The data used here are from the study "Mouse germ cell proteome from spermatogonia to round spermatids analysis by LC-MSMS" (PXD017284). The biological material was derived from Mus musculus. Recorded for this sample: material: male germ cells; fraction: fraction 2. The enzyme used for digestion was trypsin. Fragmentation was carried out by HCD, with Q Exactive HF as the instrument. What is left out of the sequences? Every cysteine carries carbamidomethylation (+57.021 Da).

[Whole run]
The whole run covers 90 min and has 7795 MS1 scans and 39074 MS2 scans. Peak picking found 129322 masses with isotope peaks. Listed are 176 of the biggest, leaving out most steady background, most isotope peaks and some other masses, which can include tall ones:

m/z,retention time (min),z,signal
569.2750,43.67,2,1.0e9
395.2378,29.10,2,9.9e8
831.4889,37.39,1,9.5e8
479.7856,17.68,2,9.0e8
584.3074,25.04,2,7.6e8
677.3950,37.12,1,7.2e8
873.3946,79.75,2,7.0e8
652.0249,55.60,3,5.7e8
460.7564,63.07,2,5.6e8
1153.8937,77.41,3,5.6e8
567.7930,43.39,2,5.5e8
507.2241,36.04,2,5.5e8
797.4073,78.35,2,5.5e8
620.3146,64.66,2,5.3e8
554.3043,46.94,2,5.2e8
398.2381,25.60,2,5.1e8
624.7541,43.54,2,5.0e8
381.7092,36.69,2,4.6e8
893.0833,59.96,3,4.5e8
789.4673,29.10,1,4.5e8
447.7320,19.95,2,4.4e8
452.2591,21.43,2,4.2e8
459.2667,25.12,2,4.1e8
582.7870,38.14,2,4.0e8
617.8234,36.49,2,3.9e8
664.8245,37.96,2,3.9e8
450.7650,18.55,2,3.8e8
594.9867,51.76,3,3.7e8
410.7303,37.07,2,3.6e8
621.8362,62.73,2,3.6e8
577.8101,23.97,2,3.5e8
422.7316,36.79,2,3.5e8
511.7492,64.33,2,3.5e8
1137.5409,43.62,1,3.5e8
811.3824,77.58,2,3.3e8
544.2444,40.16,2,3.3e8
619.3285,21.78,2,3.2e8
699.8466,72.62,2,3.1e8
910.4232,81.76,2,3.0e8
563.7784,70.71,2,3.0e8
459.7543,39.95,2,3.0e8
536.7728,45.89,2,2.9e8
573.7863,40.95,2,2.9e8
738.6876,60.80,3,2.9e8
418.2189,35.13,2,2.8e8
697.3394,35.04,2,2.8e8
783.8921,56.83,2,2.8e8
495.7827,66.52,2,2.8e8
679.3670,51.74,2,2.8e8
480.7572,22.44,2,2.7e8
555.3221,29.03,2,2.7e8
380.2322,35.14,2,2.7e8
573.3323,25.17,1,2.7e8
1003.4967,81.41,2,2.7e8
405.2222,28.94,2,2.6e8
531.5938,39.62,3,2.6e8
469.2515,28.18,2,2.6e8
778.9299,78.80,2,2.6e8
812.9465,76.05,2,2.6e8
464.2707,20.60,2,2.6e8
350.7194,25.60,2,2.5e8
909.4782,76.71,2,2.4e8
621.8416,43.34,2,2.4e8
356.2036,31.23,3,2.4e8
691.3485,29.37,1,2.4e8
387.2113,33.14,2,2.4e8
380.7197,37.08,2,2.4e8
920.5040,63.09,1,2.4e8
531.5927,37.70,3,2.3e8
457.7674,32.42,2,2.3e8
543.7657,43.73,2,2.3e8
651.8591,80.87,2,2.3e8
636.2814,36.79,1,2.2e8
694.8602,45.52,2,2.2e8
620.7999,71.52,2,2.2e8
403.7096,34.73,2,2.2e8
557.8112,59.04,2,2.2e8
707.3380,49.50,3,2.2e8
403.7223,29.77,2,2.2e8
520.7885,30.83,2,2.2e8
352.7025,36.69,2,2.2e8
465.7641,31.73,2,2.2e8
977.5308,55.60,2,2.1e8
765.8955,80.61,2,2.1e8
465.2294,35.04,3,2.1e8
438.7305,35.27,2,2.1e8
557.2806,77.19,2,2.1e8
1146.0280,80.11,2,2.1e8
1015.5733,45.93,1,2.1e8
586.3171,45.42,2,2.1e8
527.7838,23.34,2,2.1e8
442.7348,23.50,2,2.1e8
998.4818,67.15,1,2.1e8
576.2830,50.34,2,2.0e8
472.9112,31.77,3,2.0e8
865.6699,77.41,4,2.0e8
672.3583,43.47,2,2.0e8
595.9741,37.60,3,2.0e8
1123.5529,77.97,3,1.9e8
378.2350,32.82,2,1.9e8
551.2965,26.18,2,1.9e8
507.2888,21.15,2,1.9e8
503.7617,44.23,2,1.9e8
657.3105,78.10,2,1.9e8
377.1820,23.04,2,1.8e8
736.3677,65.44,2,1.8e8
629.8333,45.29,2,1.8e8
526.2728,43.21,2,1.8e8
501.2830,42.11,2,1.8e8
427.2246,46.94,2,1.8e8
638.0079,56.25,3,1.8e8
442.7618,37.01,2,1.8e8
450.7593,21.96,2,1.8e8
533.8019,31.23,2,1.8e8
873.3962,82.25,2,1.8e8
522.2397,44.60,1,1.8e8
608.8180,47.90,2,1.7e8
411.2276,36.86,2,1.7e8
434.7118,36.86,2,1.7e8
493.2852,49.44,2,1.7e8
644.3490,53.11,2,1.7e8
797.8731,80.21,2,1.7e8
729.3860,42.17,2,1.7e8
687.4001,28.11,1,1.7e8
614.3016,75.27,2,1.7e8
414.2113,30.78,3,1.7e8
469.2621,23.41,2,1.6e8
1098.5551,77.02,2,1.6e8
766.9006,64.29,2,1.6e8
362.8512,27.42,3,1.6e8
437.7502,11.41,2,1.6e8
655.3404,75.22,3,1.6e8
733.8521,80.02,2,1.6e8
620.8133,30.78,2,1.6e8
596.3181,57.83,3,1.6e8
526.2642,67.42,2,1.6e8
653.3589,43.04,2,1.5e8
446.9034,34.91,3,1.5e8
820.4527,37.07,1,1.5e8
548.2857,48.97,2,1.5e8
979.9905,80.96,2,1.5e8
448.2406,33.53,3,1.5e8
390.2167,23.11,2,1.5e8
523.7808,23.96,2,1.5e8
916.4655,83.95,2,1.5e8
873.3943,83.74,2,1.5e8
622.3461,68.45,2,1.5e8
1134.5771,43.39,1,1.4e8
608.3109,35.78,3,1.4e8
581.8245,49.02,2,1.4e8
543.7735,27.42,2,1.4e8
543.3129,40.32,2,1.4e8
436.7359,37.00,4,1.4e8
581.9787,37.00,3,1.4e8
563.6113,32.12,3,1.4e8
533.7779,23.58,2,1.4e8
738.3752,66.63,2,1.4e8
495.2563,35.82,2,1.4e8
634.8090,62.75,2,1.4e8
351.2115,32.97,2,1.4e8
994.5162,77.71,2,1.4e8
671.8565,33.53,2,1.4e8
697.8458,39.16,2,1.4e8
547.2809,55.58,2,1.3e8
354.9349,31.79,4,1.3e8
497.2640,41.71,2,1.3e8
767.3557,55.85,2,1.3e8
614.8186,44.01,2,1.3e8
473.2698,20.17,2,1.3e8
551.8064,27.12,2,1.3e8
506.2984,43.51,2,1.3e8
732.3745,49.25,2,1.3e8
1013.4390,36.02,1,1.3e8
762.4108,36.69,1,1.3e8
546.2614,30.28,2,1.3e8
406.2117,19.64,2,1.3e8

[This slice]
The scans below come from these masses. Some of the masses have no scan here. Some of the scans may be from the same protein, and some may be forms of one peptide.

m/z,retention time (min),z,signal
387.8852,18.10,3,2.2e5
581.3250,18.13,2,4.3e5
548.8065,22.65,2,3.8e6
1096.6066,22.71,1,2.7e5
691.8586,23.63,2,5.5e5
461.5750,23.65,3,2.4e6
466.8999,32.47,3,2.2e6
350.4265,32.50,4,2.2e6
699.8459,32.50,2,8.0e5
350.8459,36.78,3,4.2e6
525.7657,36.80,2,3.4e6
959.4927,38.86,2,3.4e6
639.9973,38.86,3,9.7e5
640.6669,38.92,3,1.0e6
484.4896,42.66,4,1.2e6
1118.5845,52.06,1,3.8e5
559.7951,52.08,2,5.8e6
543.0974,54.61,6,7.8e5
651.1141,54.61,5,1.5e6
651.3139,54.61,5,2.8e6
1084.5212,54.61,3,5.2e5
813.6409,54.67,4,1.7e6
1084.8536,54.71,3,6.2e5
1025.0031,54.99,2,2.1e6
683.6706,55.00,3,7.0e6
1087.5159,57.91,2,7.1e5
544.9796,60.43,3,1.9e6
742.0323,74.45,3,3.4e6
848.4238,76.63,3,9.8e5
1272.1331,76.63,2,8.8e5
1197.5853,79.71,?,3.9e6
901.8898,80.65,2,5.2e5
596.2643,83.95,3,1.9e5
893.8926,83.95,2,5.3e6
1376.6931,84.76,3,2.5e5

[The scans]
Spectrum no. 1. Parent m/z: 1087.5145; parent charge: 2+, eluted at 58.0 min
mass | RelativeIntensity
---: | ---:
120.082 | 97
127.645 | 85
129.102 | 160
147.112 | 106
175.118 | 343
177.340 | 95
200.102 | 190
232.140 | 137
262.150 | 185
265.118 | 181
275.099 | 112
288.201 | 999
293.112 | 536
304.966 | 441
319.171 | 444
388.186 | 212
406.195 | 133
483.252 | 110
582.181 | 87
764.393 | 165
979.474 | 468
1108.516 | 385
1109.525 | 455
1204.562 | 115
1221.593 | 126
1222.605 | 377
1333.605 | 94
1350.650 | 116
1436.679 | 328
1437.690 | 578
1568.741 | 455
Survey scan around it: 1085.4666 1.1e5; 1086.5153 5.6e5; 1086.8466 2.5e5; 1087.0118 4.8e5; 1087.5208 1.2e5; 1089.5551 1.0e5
Suggested sequence: EYIAQMSQLEGGTGSSTISGR with an M+2 precursor
Confidence: 0.98
Assigned peaks: 175.118 = y1 | 200.102 = int(AQ) | 232.140 = y2 | 265.118 = a2 | 275.099 = b2-H2O | 293.112 = b2 | 319.171 = y3 | 388.186 = b3-H2O | 406.195 = b3 | 764.393 = y8 | 979.474 = y11 | 1108.516 = y12 | 1109.525 = y12 M+1 | 1204.562 = y13-NH3 | 1221.593 = y13 | 1222.605 = y13 M+1 | 1436.679 = y15 | 1437.690 = y15 M+1

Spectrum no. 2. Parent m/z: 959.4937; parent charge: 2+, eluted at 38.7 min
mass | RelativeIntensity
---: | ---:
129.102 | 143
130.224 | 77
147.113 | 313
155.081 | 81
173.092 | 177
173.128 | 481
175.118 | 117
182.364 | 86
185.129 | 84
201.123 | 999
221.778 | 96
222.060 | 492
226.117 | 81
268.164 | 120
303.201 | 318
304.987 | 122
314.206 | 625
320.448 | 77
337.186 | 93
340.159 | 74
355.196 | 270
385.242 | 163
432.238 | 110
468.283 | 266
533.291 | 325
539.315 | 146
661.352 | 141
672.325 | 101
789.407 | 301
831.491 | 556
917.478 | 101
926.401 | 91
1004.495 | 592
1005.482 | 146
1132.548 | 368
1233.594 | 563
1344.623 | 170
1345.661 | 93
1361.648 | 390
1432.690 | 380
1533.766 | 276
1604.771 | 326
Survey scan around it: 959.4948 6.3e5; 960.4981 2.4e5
Suggested sequence: SLIATAQTQSQQQTEGVK
Confidence: 0.99
Assigned peaks: 129.102 = y1-H2O | 147.113 = y1 | 155.081 = int(AT-H2O) | 173.092 = int(AT) | 173.128 = a2 | 185.129 = int(IA) | 201.123 = b2 | 303.201 = y3 | 314.206 = b3 | 385.242 = b4 | 432.238 = y4 | 468.283 = b5-H2O | 533.291 = y5 | 539.315 = b6-H2O | 661.352 = y6 | 672.325 = y12-H2O++ | 789.407 = y7 | 917.478 = y8 | 1004.495 = y9 | 1132.548 = y10 | 1233.594 = y11 | 1344.623 = y12-NH3 | 1361.648 = y12 | 1432.690 = y13 | 1533.766 = y14 | 1604.771 = y15

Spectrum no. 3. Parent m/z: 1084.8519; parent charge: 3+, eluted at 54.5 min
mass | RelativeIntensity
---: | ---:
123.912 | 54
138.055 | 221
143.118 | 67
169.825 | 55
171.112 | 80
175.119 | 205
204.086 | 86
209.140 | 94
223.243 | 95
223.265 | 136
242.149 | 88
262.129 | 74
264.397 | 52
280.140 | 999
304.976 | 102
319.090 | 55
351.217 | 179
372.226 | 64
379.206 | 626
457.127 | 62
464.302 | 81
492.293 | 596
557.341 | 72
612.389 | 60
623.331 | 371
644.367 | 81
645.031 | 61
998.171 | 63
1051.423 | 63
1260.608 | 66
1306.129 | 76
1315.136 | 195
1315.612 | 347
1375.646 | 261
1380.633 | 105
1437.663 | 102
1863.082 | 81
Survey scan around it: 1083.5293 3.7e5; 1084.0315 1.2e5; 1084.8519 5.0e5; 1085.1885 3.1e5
Suggested sequence: AAHVLMPHESTVEHTHVDINEMESPLATR with an M+1 precursor
Confidence: 0.90
Assigned peaks: 175.119 = y1 | 262.129 = b3-H2O | 280.140 = b3 | 379.206 = b4 | 492.293 = b5 | 557.341 = y5 | 623.331 = b6 | 644.367 = y6 | 1260.608 = y11 | 1306.129 = y23-H2O++ | 1315.136 = y23++ | 1375.646 = y12 | 1380.633 = y24++

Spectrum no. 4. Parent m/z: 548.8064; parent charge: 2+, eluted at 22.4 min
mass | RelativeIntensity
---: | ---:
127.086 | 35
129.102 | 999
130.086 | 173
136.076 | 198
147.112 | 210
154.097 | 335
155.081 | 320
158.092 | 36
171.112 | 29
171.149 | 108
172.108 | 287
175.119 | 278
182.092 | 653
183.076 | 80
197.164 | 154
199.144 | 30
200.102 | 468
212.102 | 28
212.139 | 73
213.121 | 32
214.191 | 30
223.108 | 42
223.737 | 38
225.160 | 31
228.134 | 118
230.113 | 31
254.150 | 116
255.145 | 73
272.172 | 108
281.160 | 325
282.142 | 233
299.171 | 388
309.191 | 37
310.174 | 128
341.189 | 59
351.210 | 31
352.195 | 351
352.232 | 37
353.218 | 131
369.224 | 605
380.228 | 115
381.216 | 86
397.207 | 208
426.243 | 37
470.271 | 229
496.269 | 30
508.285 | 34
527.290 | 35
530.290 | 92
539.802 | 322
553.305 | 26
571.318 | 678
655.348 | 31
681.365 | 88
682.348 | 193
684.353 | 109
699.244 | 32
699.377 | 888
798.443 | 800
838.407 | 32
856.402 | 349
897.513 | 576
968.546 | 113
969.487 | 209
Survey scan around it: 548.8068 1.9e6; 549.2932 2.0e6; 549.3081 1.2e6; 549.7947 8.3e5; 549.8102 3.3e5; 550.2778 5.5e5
Suggested sequence: QAVVQTTPPR
Confidence: 0.99
Assigned peaks: 158.092 = y1-NH3 | 171.112 = int(AV) | 171.149 = int(VV-CO) | 172.108 = a2 | 175.119 = y1 | 182.092 = b2-H2O | 183.076 = b2-NH3 | 199.144 = int(VV) | 200.102 = b2 | 212.102 = int(QT-H2O) | 228.134 = int(VQ) | 230.113 = int(QT) | 255.145 = y2-NH3 | 272.172 = y2 | 281.160 = b3-H2O | 282.142 = b3-NH3 | 299.171 = b3 | 341.189 = y6-H2O++ | 352.195 = y3-NH3 | 369.224 = y3 | 380.228 = b4-H2O | 381.216 = b4-NH3 | 470.271 = y4 | 508.285 = b5-H2O | 539.802 = prec-H2O++ | 553.305 = y5-H2O | 571.318 = y5 | 681.365 = y6-H2O | 682.348 = y6-NH3 | 699.377 = y6 | 798.443 = y7 | 897.513 = y8 | 968.546 = y9
Probable second peptide in the scan: KIGDTSVSYK, 2+, precursor 549.29. Ions: 147.112 = y1 | 310.174 = y2 | 397.207 = y3 | 684.353 = y6 | 856.402 = y8 | 969.487 = y9

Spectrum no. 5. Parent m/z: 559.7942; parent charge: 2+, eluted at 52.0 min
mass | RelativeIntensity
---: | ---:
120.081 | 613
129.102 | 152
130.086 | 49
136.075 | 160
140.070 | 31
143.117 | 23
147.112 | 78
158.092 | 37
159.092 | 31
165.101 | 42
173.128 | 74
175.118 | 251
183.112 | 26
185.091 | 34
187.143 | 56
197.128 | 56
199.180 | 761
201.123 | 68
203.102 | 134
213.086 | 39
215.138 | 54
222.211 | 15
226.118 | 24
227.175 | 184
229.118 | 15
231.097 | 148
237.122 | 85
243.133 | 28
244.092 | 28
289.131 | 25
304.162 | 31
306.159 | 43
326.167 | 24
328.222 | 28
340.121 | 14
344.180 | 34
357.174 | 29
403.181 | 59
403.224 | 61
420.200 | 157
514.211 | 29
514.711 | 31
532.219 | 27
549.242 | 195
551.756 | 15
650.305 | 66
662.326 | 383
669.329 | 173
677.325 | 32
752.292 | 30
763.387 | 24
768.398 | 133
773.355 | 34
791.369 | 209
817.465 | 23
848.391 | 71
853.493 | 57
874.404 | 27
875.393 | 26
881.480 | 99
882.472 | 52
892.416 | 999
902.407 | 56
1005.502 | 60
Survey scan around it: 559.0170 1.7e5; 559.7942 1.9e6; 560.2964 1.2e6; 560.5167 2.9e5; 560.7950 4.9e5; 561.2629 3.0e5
Suggested sequence: LITEIENMR
Confidence: 0.99
Assigned peaks: 158.092 = y1-NH3 | 175.118 = y1 | 187.143 = int(IT-CO) | 197.128 = int(IT-H2O) | 199.180 = a2 | 203.102 = int(TE-CO) | 213.086 = int(TE-H2O) | 215.138 = int(IT) | 227.175 = b2 | 231.097 = int(TE) | 243.133 = int(EI) | 244.092 = int(EN) | 289.131 = y2-NH3 | 306.159 = y2 | 328.222 = b3 | 344.180 = int(ITE) | 357.174 = int(IEN) | 420.200 = y3 | 532.219 = y4-NH3 | 549.242 = y4 | 662.326 = y5 | 773.355 = y6-H2O | 791.369 = y6 | 874.404 = y7-H2O | 875.393 = y7-NH3 | 892.416 = y7 | 1005.502 = y8

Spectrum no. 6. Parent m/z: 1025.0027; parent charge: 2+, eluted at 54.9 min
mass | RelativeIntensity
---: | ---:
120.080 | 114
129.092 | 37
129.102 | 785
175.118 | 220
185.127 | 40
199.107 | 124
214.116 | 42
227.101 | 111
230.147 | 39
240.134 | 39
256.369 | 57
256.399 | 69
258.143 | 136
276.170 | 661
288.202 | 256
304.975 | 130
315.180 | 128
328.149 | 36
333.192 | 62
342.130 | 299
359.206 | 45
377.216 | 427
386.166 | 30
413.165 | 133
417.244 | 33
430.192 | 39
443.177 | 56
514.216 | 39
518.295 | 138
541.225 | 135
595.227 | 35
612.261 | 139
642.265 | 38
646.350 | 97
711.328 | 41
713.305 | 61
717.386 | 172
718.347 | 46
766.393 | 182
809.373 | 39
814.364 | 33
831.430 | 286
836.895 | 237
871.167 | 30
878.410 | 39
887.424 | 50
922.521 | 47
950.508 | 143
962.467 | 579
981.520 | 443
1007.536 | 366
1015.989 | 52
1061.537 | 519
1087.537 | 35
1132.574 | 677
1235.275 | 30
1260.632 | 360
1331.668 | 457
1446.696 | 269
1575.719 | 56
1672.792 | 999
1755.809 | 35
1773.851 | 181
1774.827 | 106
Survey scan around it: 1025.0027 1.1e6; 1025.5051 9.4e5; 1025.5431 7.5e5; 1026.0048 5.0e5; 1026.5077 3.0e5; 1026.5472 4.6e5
Suggested sequence: FKTPEDAQAVMNAQTEIR
Confidence: 0.99
Assigned peaks: 120.080 = Imm-F | 175.118 = y1 | 199.107 = int(TP) | 227.101 = int(PE) | 230.147 = int(KT) | 276.170 = b2 | 288.202 = y2 | 328.149 = int(TPE) | 342.130 = int(PED) | 359.206 = b3-H2O | 377.216 = b3 | 386.166 = int(DAQA) | 413.165 = int(PEDA) | 417.244 = y3 | 430.192 = int(AQTE) | 443.177 = int(TPED) | 518.295 = y4 | 541.225 = int(PEDAQ) | 612.261 = int(PEDAQA) | 646.350 = y5 | 717.386 = y6 | 831.430 = y7 | 836.895 = y15++ | 878.410 = y16-H2O++ | 887.424 = y16++ | 962.467 = y8 | 1015.989 = prec-H2O++ | 1061.537 = y9 | 1087.537 = b10 | 1132.574 = y10 | 1260.632 = y11 | 1331.668 = y12 | 1446.696 = y13 | 1672.792 = y15 | 1773.851 = y16

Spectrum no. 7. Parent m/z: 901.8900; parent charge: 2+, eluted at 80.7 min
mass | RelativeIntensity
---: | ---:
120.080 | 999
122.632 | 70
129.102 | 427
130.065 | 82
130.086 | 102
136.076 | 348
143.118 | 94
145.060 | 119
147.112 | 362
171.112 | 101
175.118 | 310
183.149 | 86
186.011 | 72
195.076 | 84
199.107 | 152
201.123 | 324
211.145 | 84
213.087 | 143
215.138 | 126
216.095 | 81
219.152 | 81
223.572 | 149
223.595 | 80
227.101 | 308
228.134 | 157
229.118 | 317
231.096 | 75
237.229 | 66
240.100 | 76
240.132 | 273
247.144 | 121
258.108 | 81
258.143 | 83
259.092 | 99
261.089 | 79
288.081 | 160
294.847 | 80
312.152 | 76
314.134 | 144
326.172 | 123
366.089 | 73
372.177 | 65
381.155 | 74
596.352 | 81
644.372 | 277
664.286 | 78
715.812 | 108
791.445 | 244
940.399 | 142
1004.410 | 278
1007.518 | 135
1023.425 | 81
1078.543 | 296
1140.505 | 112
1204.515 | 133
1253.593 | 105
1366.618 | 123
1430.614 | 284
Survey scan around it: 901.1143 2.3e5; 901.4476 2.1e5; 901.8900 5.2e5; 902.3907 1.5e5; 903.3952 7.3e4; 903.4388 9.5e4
Suggested sequence: GSLDPESIFEM[+15.9949]MESSK
Confidence: 0.50
Competing matches: GSLDPESIFEMM[+15.9949]ESSK (prob. 0.40)
Assigned peaks for the first candidate: 120.080 = Imm-F | 129.102 = y1-H2O | 130.086 = y1-NH3 | 145.060 = b2 | 147.112 = y1 | 240.132 = b3-H2O | 258.143 = b3 | 314.134 = int(PES) | 326.172 = int(LDP) | 715.812 = y12++ | 940.399 = y8-CH4SO | 1004.410 = y8 | 1204.515 = y10 | 1366.618 = y12-CH4SO | 1430.614 = y12

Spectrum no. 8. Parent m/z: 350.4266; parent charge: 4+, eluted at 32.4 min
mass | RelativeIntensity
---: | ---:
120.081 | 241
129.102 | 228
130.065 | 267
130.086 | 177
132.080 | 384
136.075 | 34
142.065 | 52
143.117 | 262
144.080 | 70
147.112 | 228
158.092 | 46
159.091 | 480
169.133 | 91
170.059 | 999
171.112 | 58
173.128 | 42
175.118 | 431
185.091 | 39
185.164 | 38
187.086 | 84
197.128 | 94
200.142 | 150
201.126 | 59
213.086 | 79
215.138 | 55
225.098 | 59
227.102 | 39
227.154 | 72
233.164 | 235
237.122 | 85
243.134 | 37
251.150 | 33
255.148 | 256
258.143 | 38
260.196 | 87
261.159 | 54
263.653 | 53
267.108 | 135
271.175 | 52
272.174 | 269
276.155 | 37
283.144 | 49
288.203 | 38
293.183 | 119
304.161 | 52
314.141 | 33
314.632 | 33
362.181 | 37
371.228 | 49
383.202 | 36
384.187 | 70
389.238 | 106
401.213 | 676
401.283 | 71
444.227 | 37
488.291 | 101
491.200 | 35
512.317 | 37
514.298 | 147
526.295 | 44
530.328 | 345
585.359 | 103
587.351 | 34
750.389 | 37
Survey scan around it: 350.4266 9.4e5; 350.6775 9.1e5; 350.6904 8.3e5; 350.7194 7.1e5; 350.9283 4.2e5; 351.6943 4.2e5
Suggested sequence: WPDLHSHHELK
Confidence: 0.99
Assigned peaks: 129.102 = y1-H2O | 130.086 = y1-NH3 | 147.112 = y1 | 159.091 = Imm-W | 260.196 = y2 | 263.653 = y4++ | 371.228 = y3-H2O | 389.238 = y3 | 444.227 = y7++ | 526.295 = y4 | 750.389 = y6

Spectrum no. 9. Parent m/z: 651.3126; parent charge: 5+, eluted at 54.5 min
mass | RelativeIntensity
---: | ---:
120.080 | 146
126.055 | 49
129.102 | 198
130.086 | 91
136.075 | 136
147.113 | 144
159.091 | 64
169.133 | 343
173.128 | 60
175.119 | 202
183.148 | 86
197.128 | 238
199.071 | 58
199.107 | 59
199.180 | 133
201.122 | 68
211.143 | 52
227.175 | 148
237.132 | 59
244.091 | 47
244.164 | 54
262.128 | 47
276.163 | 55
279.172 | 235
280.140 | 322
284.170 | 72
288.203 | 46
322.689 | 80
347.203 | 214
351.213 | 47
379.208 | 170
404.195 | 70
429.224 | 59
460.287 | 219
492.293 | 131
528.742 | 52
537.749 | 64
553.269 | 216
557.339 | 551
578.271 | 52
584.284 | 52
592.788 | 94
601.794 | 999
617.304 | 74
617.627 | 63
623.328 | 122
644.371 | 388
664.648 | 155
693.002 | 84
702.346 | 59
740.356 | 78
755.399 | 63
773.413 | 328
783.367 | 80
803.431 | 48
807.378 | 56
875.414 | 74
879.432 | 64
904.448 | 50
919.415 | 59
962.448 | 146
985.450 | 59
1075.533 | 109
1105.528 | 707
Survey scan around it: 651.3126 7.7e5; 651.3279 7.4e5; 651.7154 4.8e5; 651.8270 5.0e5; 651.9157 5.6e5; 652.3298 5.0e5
Suggested sequence: AAHVLMPHESTVEHTHVDIN[+0.9840]EMESPLATR
Confidence: 0.45
Competing matches: AAHVLMPHESTVEHTHVDINEMESPLATR with an M+1 precursor (prob. 0.40)
Assigned peaks for the first candidate: 175.119 = y1 | 262.128 = b3-H2O | 276.163 = y2 | 279.172 = y5++ | 280.140 = b3 | 322.689 = y6++ | 347.203 = y3 | 351.213 = a4 | 379.208 = b4 | 429.224 = b8++ | 460.287 = y4 | 492.293 = b5 | 557.339 = y5 | 617.627 = y16+++ | 623.328 = b6 | 644.371 = y6 | 664.648 = b18+++ | 702.346 = b19+++ | 755.399 = y7-H2O | 773.413 = y7 | 904.448 = y8

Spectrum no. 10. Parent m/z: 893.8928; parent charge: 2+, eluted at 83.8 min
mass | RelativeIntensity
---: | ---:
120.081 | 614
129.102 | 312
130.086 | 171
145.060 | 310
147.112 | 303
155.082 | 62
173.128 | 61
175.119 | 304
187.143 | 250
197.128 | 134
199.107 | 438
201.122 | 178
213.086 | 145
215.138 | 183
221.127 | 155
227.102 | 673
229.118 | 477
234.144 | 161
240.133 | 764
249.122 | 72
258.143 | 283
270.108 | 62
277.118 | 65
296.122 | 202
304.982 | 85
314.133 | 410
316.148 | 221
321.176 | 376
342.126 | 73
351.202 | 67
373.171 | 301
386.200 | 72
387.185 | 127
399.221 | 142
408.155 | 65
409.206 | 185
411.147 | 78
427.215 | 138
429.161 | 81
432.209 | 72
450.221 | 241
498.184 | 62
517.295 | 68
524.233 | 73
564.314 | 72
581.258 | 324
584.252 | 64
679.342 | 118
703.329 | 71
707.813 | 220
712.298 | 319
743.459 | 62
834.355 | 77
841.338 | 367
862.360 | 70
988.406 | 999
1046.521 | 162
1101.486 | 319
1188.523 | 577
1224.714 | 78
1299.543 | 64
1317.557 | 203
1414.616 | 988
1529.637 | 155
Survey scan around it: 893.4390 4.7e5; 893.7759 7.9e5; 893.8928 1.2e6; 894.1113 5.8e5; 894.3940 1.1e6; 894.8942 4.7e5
Suggested sequence: GSLDPESIFEMMESSK
Confidence: 0.99
Assigned peaks: 120.081 = Imm-F | 129.102 = y1-H2O | 130.086 = y1-NH3 | 145.060 = b2 | 147.112 = y1 | 173.128 = int(SL-CO) | 199.107 = int(PE-CO) | 201.122 = int(SL) | 213.086 = int(DP) | 227.102 = int(PE) | 229.118 = int(LD) | 234.144 = y2 | 240.133 = b3-H2O | 249.122 = int(FE-CO) | 258.143 = b3 | 277.118 = int(FE) | 296.122 = int(PES-H2O) | 314.133 = int(PES) | 316.148 = int(SLD) | 321.176 = y3 | 342.126 = int(DPE) | 373.171 = b4 | 408.155 = int(FEM) | 427.215 = int(PESI) | 429.161 = int(DPES) | 432.209 = y4-H2O | 450.221 = y4 | 581.258 = y5 | 703.329 = int(PESIFE) | 707.813 = y12++ | 712.298 = y6 | 841.338 = y7 | 988.406 = y8 | 1101.486 = y9 | 1188.523 = y10 | 1299.543 = y11-H2O | 1317.557 = y11 | 1414.616 = y12 | 1529.637 = y13

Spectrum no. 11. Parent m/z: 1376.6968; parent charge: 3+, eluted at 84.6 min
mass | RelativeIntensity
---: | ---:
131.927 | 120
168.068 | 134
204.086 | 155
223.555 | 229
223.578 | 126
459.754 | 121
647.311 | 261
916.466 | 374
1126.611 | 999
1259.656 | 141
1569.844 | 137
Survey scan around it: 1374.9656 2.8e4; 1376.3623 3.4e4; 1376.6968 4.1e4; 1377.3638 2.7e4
Suggested sequence: IKEEPVSDITFPVSEELEADLASGDQSLPIGVLGAQSER with an M+2 precursor
Confidence: 0.60
Assigned peaks: 647.311 = y6 | 1126.611 = y11 | 1259.656 = b11 | 1569.844 = y15

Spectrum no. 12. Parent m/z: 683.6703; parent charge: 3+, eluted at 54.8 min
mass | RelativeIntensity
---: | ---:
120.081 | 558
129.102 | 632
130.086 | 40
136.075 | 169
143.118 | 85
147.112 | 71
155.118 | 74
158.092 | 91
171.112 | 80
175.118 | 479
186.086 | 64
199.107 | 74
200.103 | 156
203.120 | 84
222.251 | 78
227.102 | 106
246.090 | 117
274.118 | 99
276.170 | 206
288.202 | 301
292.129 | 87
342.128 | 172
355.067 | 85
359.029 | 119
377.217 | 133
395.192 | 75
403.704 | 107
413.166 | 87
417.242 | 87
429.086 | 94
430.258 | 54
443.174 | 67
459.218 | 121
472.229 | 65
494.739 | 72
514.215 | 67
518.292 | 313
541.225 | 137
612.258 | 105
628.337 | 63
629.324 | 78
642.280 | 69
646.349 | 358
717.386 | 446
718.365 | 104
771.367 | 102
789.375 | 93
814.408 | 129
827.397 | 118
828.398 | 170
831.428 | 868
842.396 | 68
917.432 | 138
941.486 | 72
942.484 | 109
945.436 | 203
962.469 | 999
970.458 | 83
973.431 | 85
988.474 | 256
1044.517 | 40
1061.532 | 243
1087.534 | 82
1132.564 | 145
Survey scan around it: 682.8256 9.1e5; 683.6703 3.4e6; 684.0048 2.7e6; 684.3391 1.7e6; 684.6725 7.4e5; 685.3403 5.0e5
The same neutral mass as scan 6, in a different charge state and at about the same time. The peaks in common include scan 6's y3, y4, y5, y6, y7, y8, y9 and y10.
Suggested sequence: FKTPEDAQAVMNAQTEIR
Confidence: 0.99
Assigned peaks: 120.081 = Imm-F | 143.118 = int(AV-CO) | 158.092 = y1-NH3 | 171.112 = int(AV) | 175.118 = y1 | 186.086 = int(NA) | 199.107 = int(TP) | 200.103 = int(AQ) | 227.102 = int(PE) | 246.090 = int(MN) | 276.170 = b2 | 288.202 = y2 | 342.128 = int(PED) | 377.217 = b3 | 395.192 = b7++ | 413.166 = int(PEDA) | 417.242 = y3 | 443.174 = int(TPED) | 459.218 = b8++ | 494.739 = b9++ | 518.292 = y4 | 541.225 = int(PEDAQ) | 612.258 = int(PEDAQA) | 628.337 = y5-H2O | 629.324 = y5-NH3 | 646.349 = y5 | 717.386 = y6 | 771.367 = b7-H2O | 789.375 = b7 | 814.408 = y7-NH3 | 831.428 = y7 | 917.432 = b8 | 945.436 = y8-NH3 | 962.469 = y8 | 970.458 = b9-H2O | 988.474 = b9 | 1044.517 = y9-NH3 | 1061.532 = y9 | 1087.534 = b10 | 1132.564 = y10

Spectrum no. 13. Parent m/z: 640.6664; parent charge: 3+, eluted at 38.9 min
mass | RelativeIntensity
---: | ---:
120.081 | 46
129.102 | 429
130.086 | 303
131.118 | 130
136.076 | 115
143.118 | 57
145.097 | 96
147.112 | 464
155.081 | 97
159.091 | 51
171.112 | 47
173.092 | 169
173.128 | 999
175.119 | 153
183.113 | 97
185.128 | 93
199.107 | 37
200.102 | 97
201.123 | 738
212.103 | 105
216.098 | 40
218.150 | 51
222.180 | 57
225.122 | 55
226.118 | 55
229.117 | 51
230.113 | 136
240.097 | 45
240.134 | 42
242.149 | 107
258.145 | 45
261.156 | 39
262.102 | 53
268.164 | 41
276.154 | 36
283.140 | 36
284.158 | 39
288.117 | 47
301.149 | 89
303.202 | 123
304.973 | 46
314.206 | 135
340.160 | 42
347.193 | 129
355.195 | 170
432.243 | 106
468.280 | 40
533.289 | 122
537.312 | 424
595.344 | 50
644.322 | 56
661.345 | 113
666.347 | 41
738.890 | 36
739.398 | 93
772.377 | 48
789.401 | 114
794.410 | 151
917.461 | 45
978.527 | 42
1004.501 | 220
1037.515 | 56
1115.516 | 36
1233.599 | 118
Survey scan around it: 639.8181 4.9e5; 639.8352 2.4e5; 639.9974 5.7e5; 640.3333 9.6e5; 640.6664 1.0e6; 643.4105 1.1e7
Suggested sequence: SLIATAQTQSQQQTEGVK with an M+2 precursor
Confidence: 0.99
Assigned peaks: 129.102 = y1-H2O | 130.086 = y1-NH3 | 145.097 = int(AT-CO) | 147.112 = y1 | 155.081 = int(AT-H2O) | 173.092 = int(AT) | 173.128 = a2 | 183.113 = b2-H2O | 185.128 = int(IA) | 200.102 = int(AQ) | 201.123 = b2 | 212.103 = int(QT-H2O) | 216.098 = int(QS) | 230.113 = int(QT) | 258.145 = y5-H2O++ | 283.140 = int(TAQ-H2O) | 288.117 = int(TEG) | 301.149 = int(TAQ) | 303.202 = y3 | 314.206 = b3 | 432.243 = y4 | 468.280 = b5-H2O | 533.289 = y5 | 644.322 = y6-NH3 | 661.345 = y6 | 772.377 = y7-NH3 | 789.401 = y7 | 917.461 = y8 | 1004.501 = y9 | 1115.516 = y10-NH3 | 1233.599 = y11

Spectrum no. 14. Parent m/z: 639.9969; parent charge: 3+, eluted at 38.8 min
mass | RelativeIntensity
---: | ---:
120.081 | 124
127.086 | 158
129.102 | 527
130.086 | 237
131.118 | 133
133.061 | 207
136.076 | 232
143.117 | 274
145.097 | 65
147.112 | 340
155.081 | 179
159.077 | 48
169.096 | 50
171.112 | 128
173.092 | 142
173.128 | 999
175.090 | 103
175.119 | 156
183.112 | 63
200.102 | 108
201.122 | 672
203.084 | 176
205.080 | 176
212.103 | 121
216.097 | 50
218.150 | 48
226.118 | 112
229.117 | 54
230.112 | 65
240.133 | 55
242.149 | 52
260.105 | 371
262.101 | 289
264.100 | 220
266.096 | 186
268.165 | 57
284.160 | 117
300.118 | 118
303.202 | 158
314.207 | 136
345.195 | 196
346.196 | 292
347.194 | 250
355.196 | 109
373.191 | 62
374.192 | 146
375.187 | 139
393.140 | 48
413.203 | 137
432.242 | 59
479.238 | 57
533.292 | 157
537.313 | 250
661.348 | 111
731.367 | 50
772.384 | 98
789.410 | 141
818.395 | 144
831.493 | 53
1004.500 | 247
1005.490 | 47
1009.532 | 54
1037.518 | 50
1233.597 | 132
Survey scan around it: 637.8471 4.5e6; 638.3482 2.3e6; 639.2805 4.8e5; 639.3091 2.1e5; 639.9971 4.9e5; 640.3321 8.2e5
The same neutral mass as scan 2, at another charge and at about the same time. Recurring here: that scan's y1, y3, y4, y5, y6, y7, y9 and y11.
Suggested sequence: SLIATAQTQSQQQTEGVK
Confidence: 0.99
Assigned peaks: 129.102 = y1-H2O | 130.086 = y1-NH3 | 147.112 = y1 | 173.128 = a2 | 183.112 = b2-H2O | 201.122 = b2 | 303.202 = y3 | 314.207 = b3 | 432.242 = y4 | 533.292 = y5 | 661.348 = y6 | 772.384 = y7-NH3 | 789.410 = y7 | 1004.500 = y9 | 1233.597 = y11

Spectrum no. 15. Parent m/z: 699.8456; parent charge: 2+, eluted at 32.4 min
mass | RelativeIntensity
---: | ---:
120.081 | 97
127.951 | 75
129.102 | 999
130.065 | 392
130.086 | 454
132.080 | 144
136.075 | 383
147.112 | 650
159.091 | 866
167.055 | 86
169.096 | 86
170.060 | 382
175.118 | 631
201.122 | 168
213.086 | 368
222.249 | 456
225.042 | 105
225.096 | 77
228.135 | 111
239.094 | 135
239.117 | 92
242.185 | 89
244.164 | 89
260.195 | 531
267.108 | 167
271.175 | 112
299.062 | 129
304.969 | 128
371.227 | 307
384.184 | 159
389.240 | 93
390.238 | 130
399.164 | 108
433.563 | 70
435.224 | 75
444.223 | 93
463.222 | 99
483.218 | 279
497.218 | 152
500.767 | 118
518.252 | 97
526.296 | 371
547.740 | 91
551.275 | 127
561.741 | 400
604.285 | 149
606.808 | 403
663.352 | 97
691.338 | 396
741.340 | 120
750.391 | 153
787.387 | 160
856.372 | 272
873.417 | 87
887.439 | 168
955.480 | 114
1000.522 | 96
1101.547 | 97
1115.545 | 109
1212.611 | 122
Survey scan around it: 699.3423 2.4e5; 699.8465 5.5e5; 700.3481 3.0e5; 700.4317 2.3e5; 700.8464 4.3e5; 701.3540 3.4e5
The same neutral mass as scan 8, at another charge and at about the same time. Recurring here: that scan's y1, y2, y3, y4, y6 and y7++.
Suggested sequence: WPDLHSHHELK
Confidence: 0.99
Assigned peaks: 129.102 = y1-H2O | 130.086 = y1-NH3 | 147.112 = y1 | 159.091 = Imm-W | 242.185 = y2-H2O | 260.195 = y2 | 371.227 = y3-H2O | 389.240 = y3 | 399.164 = b3 | 435.224 = y7-H2O++ | 444.223 = y7++ | 500.767 = y8++ | 526.296 = y4 | 606.808 = y10++ | 663.352 = y5 | 691.338 = prec-NH3++ | 750.391 = y6 | 873.417 = b7 | 887.439 = y7 | 1000.522 = y8 | 1115.545 = y9 | 1212.611 = y10

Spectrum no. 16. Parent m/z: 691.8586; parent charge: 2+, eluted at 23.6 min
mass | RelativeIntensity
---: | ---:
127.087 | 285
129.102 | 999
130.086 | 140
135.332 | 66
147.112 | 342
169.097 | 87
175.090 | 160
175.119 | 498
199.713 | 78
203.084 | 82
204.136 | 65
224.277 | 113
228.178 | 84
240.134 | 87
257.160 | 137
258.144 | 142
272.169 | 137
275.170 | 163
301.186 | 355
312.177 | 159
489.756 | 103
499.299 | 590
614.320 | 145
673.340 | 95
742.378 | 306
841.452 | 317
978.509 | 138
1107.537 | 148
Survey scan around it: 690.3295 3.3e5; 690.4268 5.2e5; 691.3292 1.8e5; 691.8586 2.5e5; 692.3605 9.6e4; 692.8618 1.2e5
Suggested sequence: FKEHVQN[+0.9840]NLPR
Confidence: 0.90
Competing matches: FKEHVQNN[+0.9840]LPR (prob. 0.05)
Assigned peaks for the first candidate: 175.119 = y1 | 272.169 = y2 | 489.756 = y8++ | 499.299 = y4 | 614.320 = y5 | 742.378 = y6 | 841.452 = y7 | 978.509 = y8 | 1107.537 = y9

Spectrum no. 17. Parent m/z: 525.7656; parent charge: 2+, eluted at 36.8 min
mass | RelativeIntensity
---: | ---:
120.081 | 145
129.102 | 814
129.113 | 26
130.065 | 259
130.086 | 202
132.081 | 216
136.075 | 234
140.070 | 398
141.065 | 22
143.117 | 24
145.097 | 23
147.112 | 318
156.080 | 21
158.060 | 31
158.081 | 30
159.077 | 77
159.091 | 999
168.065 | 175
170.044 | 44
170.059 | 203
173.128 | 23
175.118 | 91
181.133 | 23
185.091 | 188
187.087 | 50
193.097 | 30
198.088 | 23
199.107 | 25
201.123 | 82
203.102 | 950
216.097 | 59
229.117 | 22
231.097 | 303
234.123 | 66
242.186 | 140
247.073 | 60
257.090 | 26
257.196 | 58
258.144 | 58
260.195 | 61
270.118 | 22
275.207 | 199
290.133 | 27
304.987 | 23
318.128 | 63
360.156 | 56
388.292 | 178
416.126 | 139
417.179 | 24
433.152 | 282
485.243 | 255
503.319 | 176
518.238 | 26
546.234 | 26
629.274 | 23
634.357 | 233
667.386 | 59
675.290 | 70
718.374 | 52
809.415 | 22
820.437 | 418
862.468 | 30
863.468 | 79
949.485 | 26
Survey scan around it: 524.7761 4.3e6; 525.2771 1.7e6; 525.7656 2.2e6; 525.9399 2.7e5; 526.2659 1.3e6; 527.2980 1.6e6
Suggested sequence: TEWMDLKK
Confidence: 0.99
Assigned peaks: 129.102 = y1-H2O | 130.086 = y1-NH3 | 147.112 = y1 | 159.091 = Imm-W | 201.123 = int(DL-CO) | 203.102 = a2 | 229.117 = int(DL) | 231.097 = b2 | 242.186 = int(LK) | 247.073 = int(MD) | 257.196 = y2-H2O | 275.207 = y2 | 290.133 = int(WM-CO) | 318.128 = int(WM) | 360.156 = int(MDL) | 388.292 = y3 | 417.179 = b3 | 433.152 = int(WMD) | 503.319 = y4 | 546.234 = int(WMDL) | 634.357 = y5 | 820.437 = y6 | 949.485 = y7

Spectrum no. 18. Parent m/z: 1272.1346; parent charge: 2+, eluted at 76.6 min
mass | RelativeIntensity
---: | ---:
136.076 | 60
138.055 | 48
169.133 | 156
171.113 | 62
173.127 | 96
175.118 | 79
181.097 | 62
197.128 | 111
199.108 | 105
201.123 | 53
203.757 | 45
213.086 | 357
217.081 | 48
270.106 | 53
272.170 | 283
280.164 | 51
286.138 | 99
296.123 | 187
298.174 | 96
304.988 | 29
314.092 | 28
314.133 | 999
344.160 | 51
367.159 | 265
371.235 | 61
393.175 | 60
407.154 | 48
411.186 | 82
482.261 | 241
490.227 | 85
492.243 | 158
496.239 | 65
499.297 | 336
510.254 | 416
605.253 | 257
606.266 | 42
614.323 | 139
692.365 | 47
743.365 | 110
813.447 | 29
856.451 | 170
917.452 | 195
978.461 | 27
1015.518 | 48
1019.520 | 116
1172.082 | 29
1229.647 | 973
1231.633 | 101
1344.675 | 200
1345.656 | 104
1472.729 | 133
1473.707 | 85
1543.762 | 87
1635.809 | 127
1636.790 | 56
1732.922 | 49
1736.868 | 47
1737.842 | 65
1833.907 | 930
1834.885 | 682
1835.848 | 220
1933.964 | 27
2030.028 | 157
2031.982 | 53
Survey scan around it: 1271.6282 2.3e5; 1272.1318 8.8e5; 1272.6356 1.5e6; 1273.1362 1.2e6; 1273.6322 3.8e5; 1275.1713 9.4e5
Suggested sequence: SIPDTPVPTYQDPLYLEDQVPR
Confidence: 0.99
Assigned peaks: 136.076 = Imm-Y | 169.133 = int(PV-CO) | 171.113 = int(TP-CO) | 173.127 = a2 | 175.118 = y1 | 181.097 = int(TP-H2O) | 197.128 = int(PV) | 199.108 = int(TP) | 201.123 = b2 | 213.086 = int(PD) | 217.081 = int(DT) | 272.170 = y2 | 280.164 = b3-H2O | 296.123 = int(PDT-H2O) | 298.174 = b3 | 314.133 = int(PDT) | 371.235 = y3 | 393.175 = int(TYQ) | 407.154 = int(YQD) | 411.186 = int(PDTP) | 490.227 = int(PTYQ) | 496.239 = b5-H2O | 499.297 = y4 | 510.254 = int(PDTPV) | 605.253 = int(PTYQD) | 614.323 = y5 | 692.365 = b7-H2O | 743.365 = y6 | 856.451 = y7 | 917.452 = y15++ | 1015.518 = y17++ | 1019.520 = y8 | 1172.082 = y20++ | 1229.647 = y10 | 1344.675 = y11 | 1472.729 = y12 | 1635.809 = y13 | 1736.868 = y14 | 1833.907 = y15 | 2030.028 = y17

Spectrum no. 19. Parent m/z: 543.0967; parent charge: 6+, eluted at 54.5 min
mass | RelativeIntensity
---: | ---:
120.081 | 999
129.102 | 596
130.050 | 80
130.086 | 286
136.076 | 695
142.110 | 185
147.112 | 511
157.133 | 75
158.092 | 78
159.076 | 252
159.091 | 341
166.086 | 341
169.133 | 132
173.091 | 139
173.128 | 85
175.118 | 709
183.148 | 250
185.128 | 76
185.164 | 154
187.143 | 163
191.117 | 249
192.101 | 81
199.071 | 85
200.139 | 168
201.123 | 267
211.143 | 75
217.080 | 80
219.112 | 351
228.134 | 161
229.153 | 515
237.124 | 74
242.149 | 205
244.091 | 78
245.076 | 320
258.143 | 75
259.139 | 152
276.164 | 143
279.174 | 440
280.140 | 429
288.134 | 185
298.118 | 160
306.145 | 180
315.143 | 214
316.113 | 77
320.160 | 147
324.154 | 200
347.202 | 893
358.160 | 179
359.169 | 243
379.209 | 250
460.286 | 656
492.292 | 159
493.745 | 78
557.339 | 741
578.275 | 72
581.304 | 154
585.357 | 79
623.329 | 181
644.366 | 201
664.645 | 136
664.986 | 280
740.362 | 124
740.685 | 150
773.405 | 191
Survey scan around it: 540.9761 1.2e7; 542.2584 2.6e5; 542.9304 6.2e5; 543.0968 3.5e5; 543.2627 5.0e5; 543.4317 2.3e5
Suggested sequence: AAHVLMPHESTVEHTHVDINEMESPLATR with an M+2 precursor
Confidence: 0.95
Assigned peaks: 158.092 = y1-NH3 | 175.118 = y1 | 259.139 = y2-NH3 | 276.164 = y2 | 279.174 = y5++ | 280.140 = b3 | 347.202 = y3 | 379.209 = b4 | 460.286 = y4 | 492.292 = b5 | 493.745 = b9++ | 557.339 = y5 | 623.329 = b6 | 644.366 = y6 | 664.645 = b18+++ | 740.362 = b20+++ | 773.405 = y7

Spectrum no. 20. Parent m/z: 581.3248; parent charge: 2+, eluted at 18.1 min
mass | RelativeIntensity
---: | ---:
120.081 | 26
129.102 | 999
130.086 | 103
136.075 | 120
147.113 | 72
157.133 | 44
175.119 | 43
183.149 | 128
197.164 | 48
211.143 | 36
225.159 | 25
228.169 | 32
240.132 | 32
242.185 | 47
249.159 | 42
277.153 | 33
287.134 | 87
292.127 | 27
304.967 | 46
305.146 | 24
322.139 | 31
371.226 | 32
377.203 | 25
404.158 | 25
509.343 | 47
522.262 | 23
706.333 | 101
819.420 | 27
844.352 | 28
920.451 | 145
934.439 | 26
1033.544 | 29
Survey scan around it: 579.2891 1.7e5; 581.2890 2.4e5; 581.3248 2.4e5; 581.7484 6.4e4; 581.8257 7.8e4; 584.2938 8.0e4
Suggested sequence: KITIGQGSTEK
Confidence: 0.99
Assigned peaks: 129.102 = y1-H2O | 130.086 = y1-NH3 | 147.113 = y1 | 225.159 = b2-NH3 | 242.185 = b2 | 377.203 = y3 | 706.333 = y7 | 819.420 = y8 | 920.451 = y9 | 1033.544 = y10

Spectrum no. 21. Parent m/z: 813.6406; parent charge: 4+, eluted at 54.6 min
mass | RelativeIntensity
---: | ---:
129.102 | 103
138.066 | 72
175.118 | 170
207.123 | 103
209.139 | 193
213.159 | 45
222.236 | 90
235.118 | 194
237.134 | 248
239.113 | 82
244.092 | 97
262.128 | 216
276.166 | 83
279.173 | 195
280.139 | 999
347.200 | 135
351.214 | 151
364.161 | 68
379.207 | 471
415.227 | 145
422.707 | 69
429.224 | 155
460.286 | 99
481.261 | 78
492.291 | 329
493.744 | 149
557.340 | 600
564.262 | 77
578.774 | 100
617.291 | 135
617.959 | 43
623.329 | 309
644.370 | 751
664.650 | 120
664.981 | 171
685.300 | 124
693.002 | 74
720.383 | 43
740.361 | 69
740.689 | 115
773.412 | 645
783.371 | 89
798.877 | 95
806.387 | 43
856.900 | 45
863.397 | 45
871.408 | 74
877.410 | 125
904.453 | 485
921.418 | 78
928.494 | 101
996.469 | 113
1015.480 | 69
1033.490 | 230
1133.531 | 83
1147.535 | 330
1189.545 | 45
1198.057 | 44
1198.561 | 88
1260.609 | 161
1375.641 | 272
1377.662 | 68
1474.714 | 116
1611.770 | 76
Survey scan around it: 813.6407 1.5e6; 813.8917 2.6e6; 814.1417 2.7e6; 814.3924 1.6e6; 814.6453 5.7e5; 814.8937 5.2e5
Suggested sequence: AAHVLMPHESTVEHTHVDINEMESPLATR
Confidence: 0.99
Assigned peaks: 175.118 = y1 | 207.123 = int(PH-CO) | 209.139 = int(HV-CO) | 213.159 = int(VL) | 235.118 = int(PH) | 237.134 = int(HV) | 239.113 = int(HT) | 244.092 = int(NE) | 262.128 = b3-H2O | 276.166 = y2 | 279.173 = y5++ | 280.139 = b3 | 347.200 = y3 | 351.214 = a4 | 364.161 = int(PHE) | 379.207 = b4 | 429.224 = b8++ | 460.286 = y4 | 492.291 = b5 | 493.744 = b9++ | 557.340 = y5 | 578.774 = b11-H2O++ | 617.291 = y16+++ | 623.329 = b6 | 644.370 = y6 | 664.650 = b18+++ | 664.981 = b18+++ M+1 | 720.383 = b7 | 740.361 = b20+++ | 740.689 = b20+++ M+1 | 773.412 = y7 | 783.371 = b21+++ | 806.387 = y14++ | 904.453 = y8 | 996.469 = b18++ | 1015.480 = y9-H2O | 1033.490 = y9 | 1133.531 = y20++ | 1147.535 = y10 | 1189.545 = y21-NH3++ | 1198.057 = y21++ | 1198.561 = y21++ M+1 | 1260.609 = y11 | 1375.641 = y12 | 1474.714 = y13 | 1611.770 = y14

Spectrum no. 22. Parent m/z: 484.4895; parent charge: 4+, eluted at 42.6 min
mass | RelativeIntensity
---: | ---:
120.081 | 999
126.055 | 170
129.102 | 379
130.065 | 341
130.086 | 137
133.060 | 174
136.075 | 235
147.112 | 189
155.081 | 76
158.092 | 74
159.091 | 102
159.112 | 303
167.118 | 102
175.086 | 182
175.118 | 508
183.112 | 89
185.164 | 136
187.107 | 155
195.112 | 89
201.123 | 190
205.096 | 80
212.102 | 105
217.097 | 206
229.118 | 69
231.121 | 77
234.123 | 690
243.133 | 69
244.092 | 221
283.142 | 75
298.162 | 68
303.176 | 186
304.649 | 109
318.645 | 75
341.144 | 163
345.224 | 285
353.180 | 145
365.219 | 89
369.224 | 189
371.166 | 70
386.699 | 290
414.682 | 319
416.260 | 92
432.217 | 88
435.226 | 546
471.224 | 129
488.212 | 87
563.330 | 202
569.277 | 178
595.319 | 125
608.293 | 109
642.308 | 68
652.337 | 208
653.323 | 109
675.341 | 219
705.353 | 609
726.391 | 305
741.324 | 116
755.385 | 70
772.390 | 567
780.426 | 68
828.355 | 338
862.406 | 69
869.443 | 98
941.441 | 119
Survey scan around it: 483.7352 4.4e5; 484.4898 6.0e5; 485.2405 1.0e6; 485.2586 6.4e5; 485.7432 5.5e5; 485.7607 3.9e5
Suggested sequence: KHSWNLEVLSGDHEQR
Confidence: 0.99
Assigned peaks: 158.092 = y1-NH3 | 159.091 = Imm-W | 175.118 = y1 | 303.176 = y2 | 318.645 = b5-NH3++ | 371.166 = y6++ | 414.682 = y7++ | 432.217 = y3 | 471.224 = y8++ | 569.277 = y4 | 741.324 = y6 | 828.355 = y7 | 941.441 = y8

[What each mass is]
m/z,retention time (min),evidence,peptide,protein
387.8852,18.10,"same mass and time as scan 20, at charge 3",KITIGQGSTEK,Mthfd1l
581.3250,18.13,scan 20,KITIGQGSTEK,Mthfd1l
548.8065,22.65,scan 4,QAVVQTTPPR,Tmem209
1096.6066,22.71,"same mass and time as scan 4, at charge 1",QAVVQTTPPR,Tmem209
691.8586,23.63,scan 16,FKEHVQN[+0.9840]NLPR (site uncertain),Prpf39
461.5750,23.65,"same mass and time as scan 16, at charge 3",FKEHVQN[+0.9840]NLPR (site uncertain),Prpf39
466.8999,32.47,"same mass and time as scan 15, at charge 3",WPDLHSHHELK,Smad2
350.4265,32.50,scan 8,WPDLHSHHELK,Smad2
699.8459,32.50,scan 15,WPDLHSHHELK,Smad2
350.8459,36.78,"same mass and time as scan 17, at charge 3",TEWMDLKK,Larp7
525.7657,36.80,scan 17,TEWMDLKK,Larp7
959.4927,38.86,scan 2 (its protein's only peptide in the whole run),SLIATAQTQSQQQTEGVK,Supt7l (rests on one peptide)
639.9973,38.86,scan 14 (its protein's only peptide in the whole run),SLIATAQTQSQQQTEGVK,Supt7l (rests on one peptide)
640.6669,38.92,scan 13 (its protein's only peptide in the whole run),SLIATAQTQSQQQTEGVK with an M+2 precursor,Supt7l (rests on one peptide)
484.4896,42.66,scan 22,KHSWNLEVLSGDHEQR,Larp7
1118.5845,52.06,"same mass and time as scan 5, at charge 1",LITEIENMR,Prpf39
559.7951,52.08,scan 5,LITEIENMR,Prpf39
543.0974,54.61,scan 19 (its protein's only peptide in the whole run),AAHVLMPHESTVEHTHVDINEMESPLATR with an M+2 precursor,Nt5c2 (rests on one peptide)
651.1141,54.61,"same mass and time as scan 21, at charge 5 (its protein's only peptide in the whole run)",AAHVLMPHESTVEHTHVDINEMESPLATR,Nt5c2 (rests on one peptide)
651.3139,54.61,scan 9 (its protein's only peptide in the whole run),AAHVLMPHESTVEHTHVDIN[+0.9840]EMESPLATR (uncertain),Nt5c2 (rests on one peptide)
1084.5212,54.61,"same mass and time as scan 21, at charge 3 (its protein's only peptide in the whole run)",AAHVLMPHESTVEHTHVDINEMESPLATR,Nt5c2 (rests on one peptide)
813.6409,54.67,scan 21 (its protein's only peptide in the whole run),AAHVLMPHESTVEHTHVDINEMESPLATR,Nt5c2 (rests on one peptide)
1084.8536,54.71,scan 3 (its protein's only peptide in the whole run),AAHVLMPHESTVEHTHVDINEMESPLATR with an M+1 precursor,Nt5c2 (rests on one peptide)
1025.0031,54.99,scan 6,FKTPEDAQAVMNAQTEIR,Larp7
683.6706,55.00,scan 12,FKTPEDAQAVMNAQTEIR,Larp7
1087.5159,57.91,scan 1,EYIAQMSQLEGGTGSSTISGR with an M+2 precursor,Kidins220
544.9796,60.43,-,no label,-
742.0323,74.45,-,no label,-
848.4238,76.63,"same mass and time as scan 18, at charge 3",SIPDTPVPTYQDPLYLEDQVPR,Reep4
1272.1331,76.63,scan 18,SIPDTPVPTYQDPLYLEDQVPR,Reep4
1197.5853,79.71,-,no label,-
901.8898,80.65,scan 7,GSLDPESIFEM[+15.9949]MESSK (site uncertain),Exosc7
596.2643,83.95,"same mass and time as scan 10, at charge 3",GSLDPESIFEMMESSK,Exosc7
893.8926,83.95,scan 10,GSLDPESIFEMMESSK,Exosc7
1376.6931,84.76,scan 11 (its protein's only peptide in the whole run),IKEEPVSDITFPVSEELEADLASGDQSLPIGVLGAQSER with an M+2 precursor (uncertain),"Supt7l, if the peptide is right (rests on one peptide)"

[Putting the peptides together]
- Scans 5 and 16: 2 peptides of Pre-mRNA-processing factor 39 (Prpf39, Q8K2Z2). These scans cover residues 245-255 and 299-307 of its 665 residues.
- Scans 6, 12, 17 and 22: 3 peptides of La-related protein 7 (Larp7, Q05CL8). These scans cover residues 378-385, 485-502 and 504-519 of its 570 residues.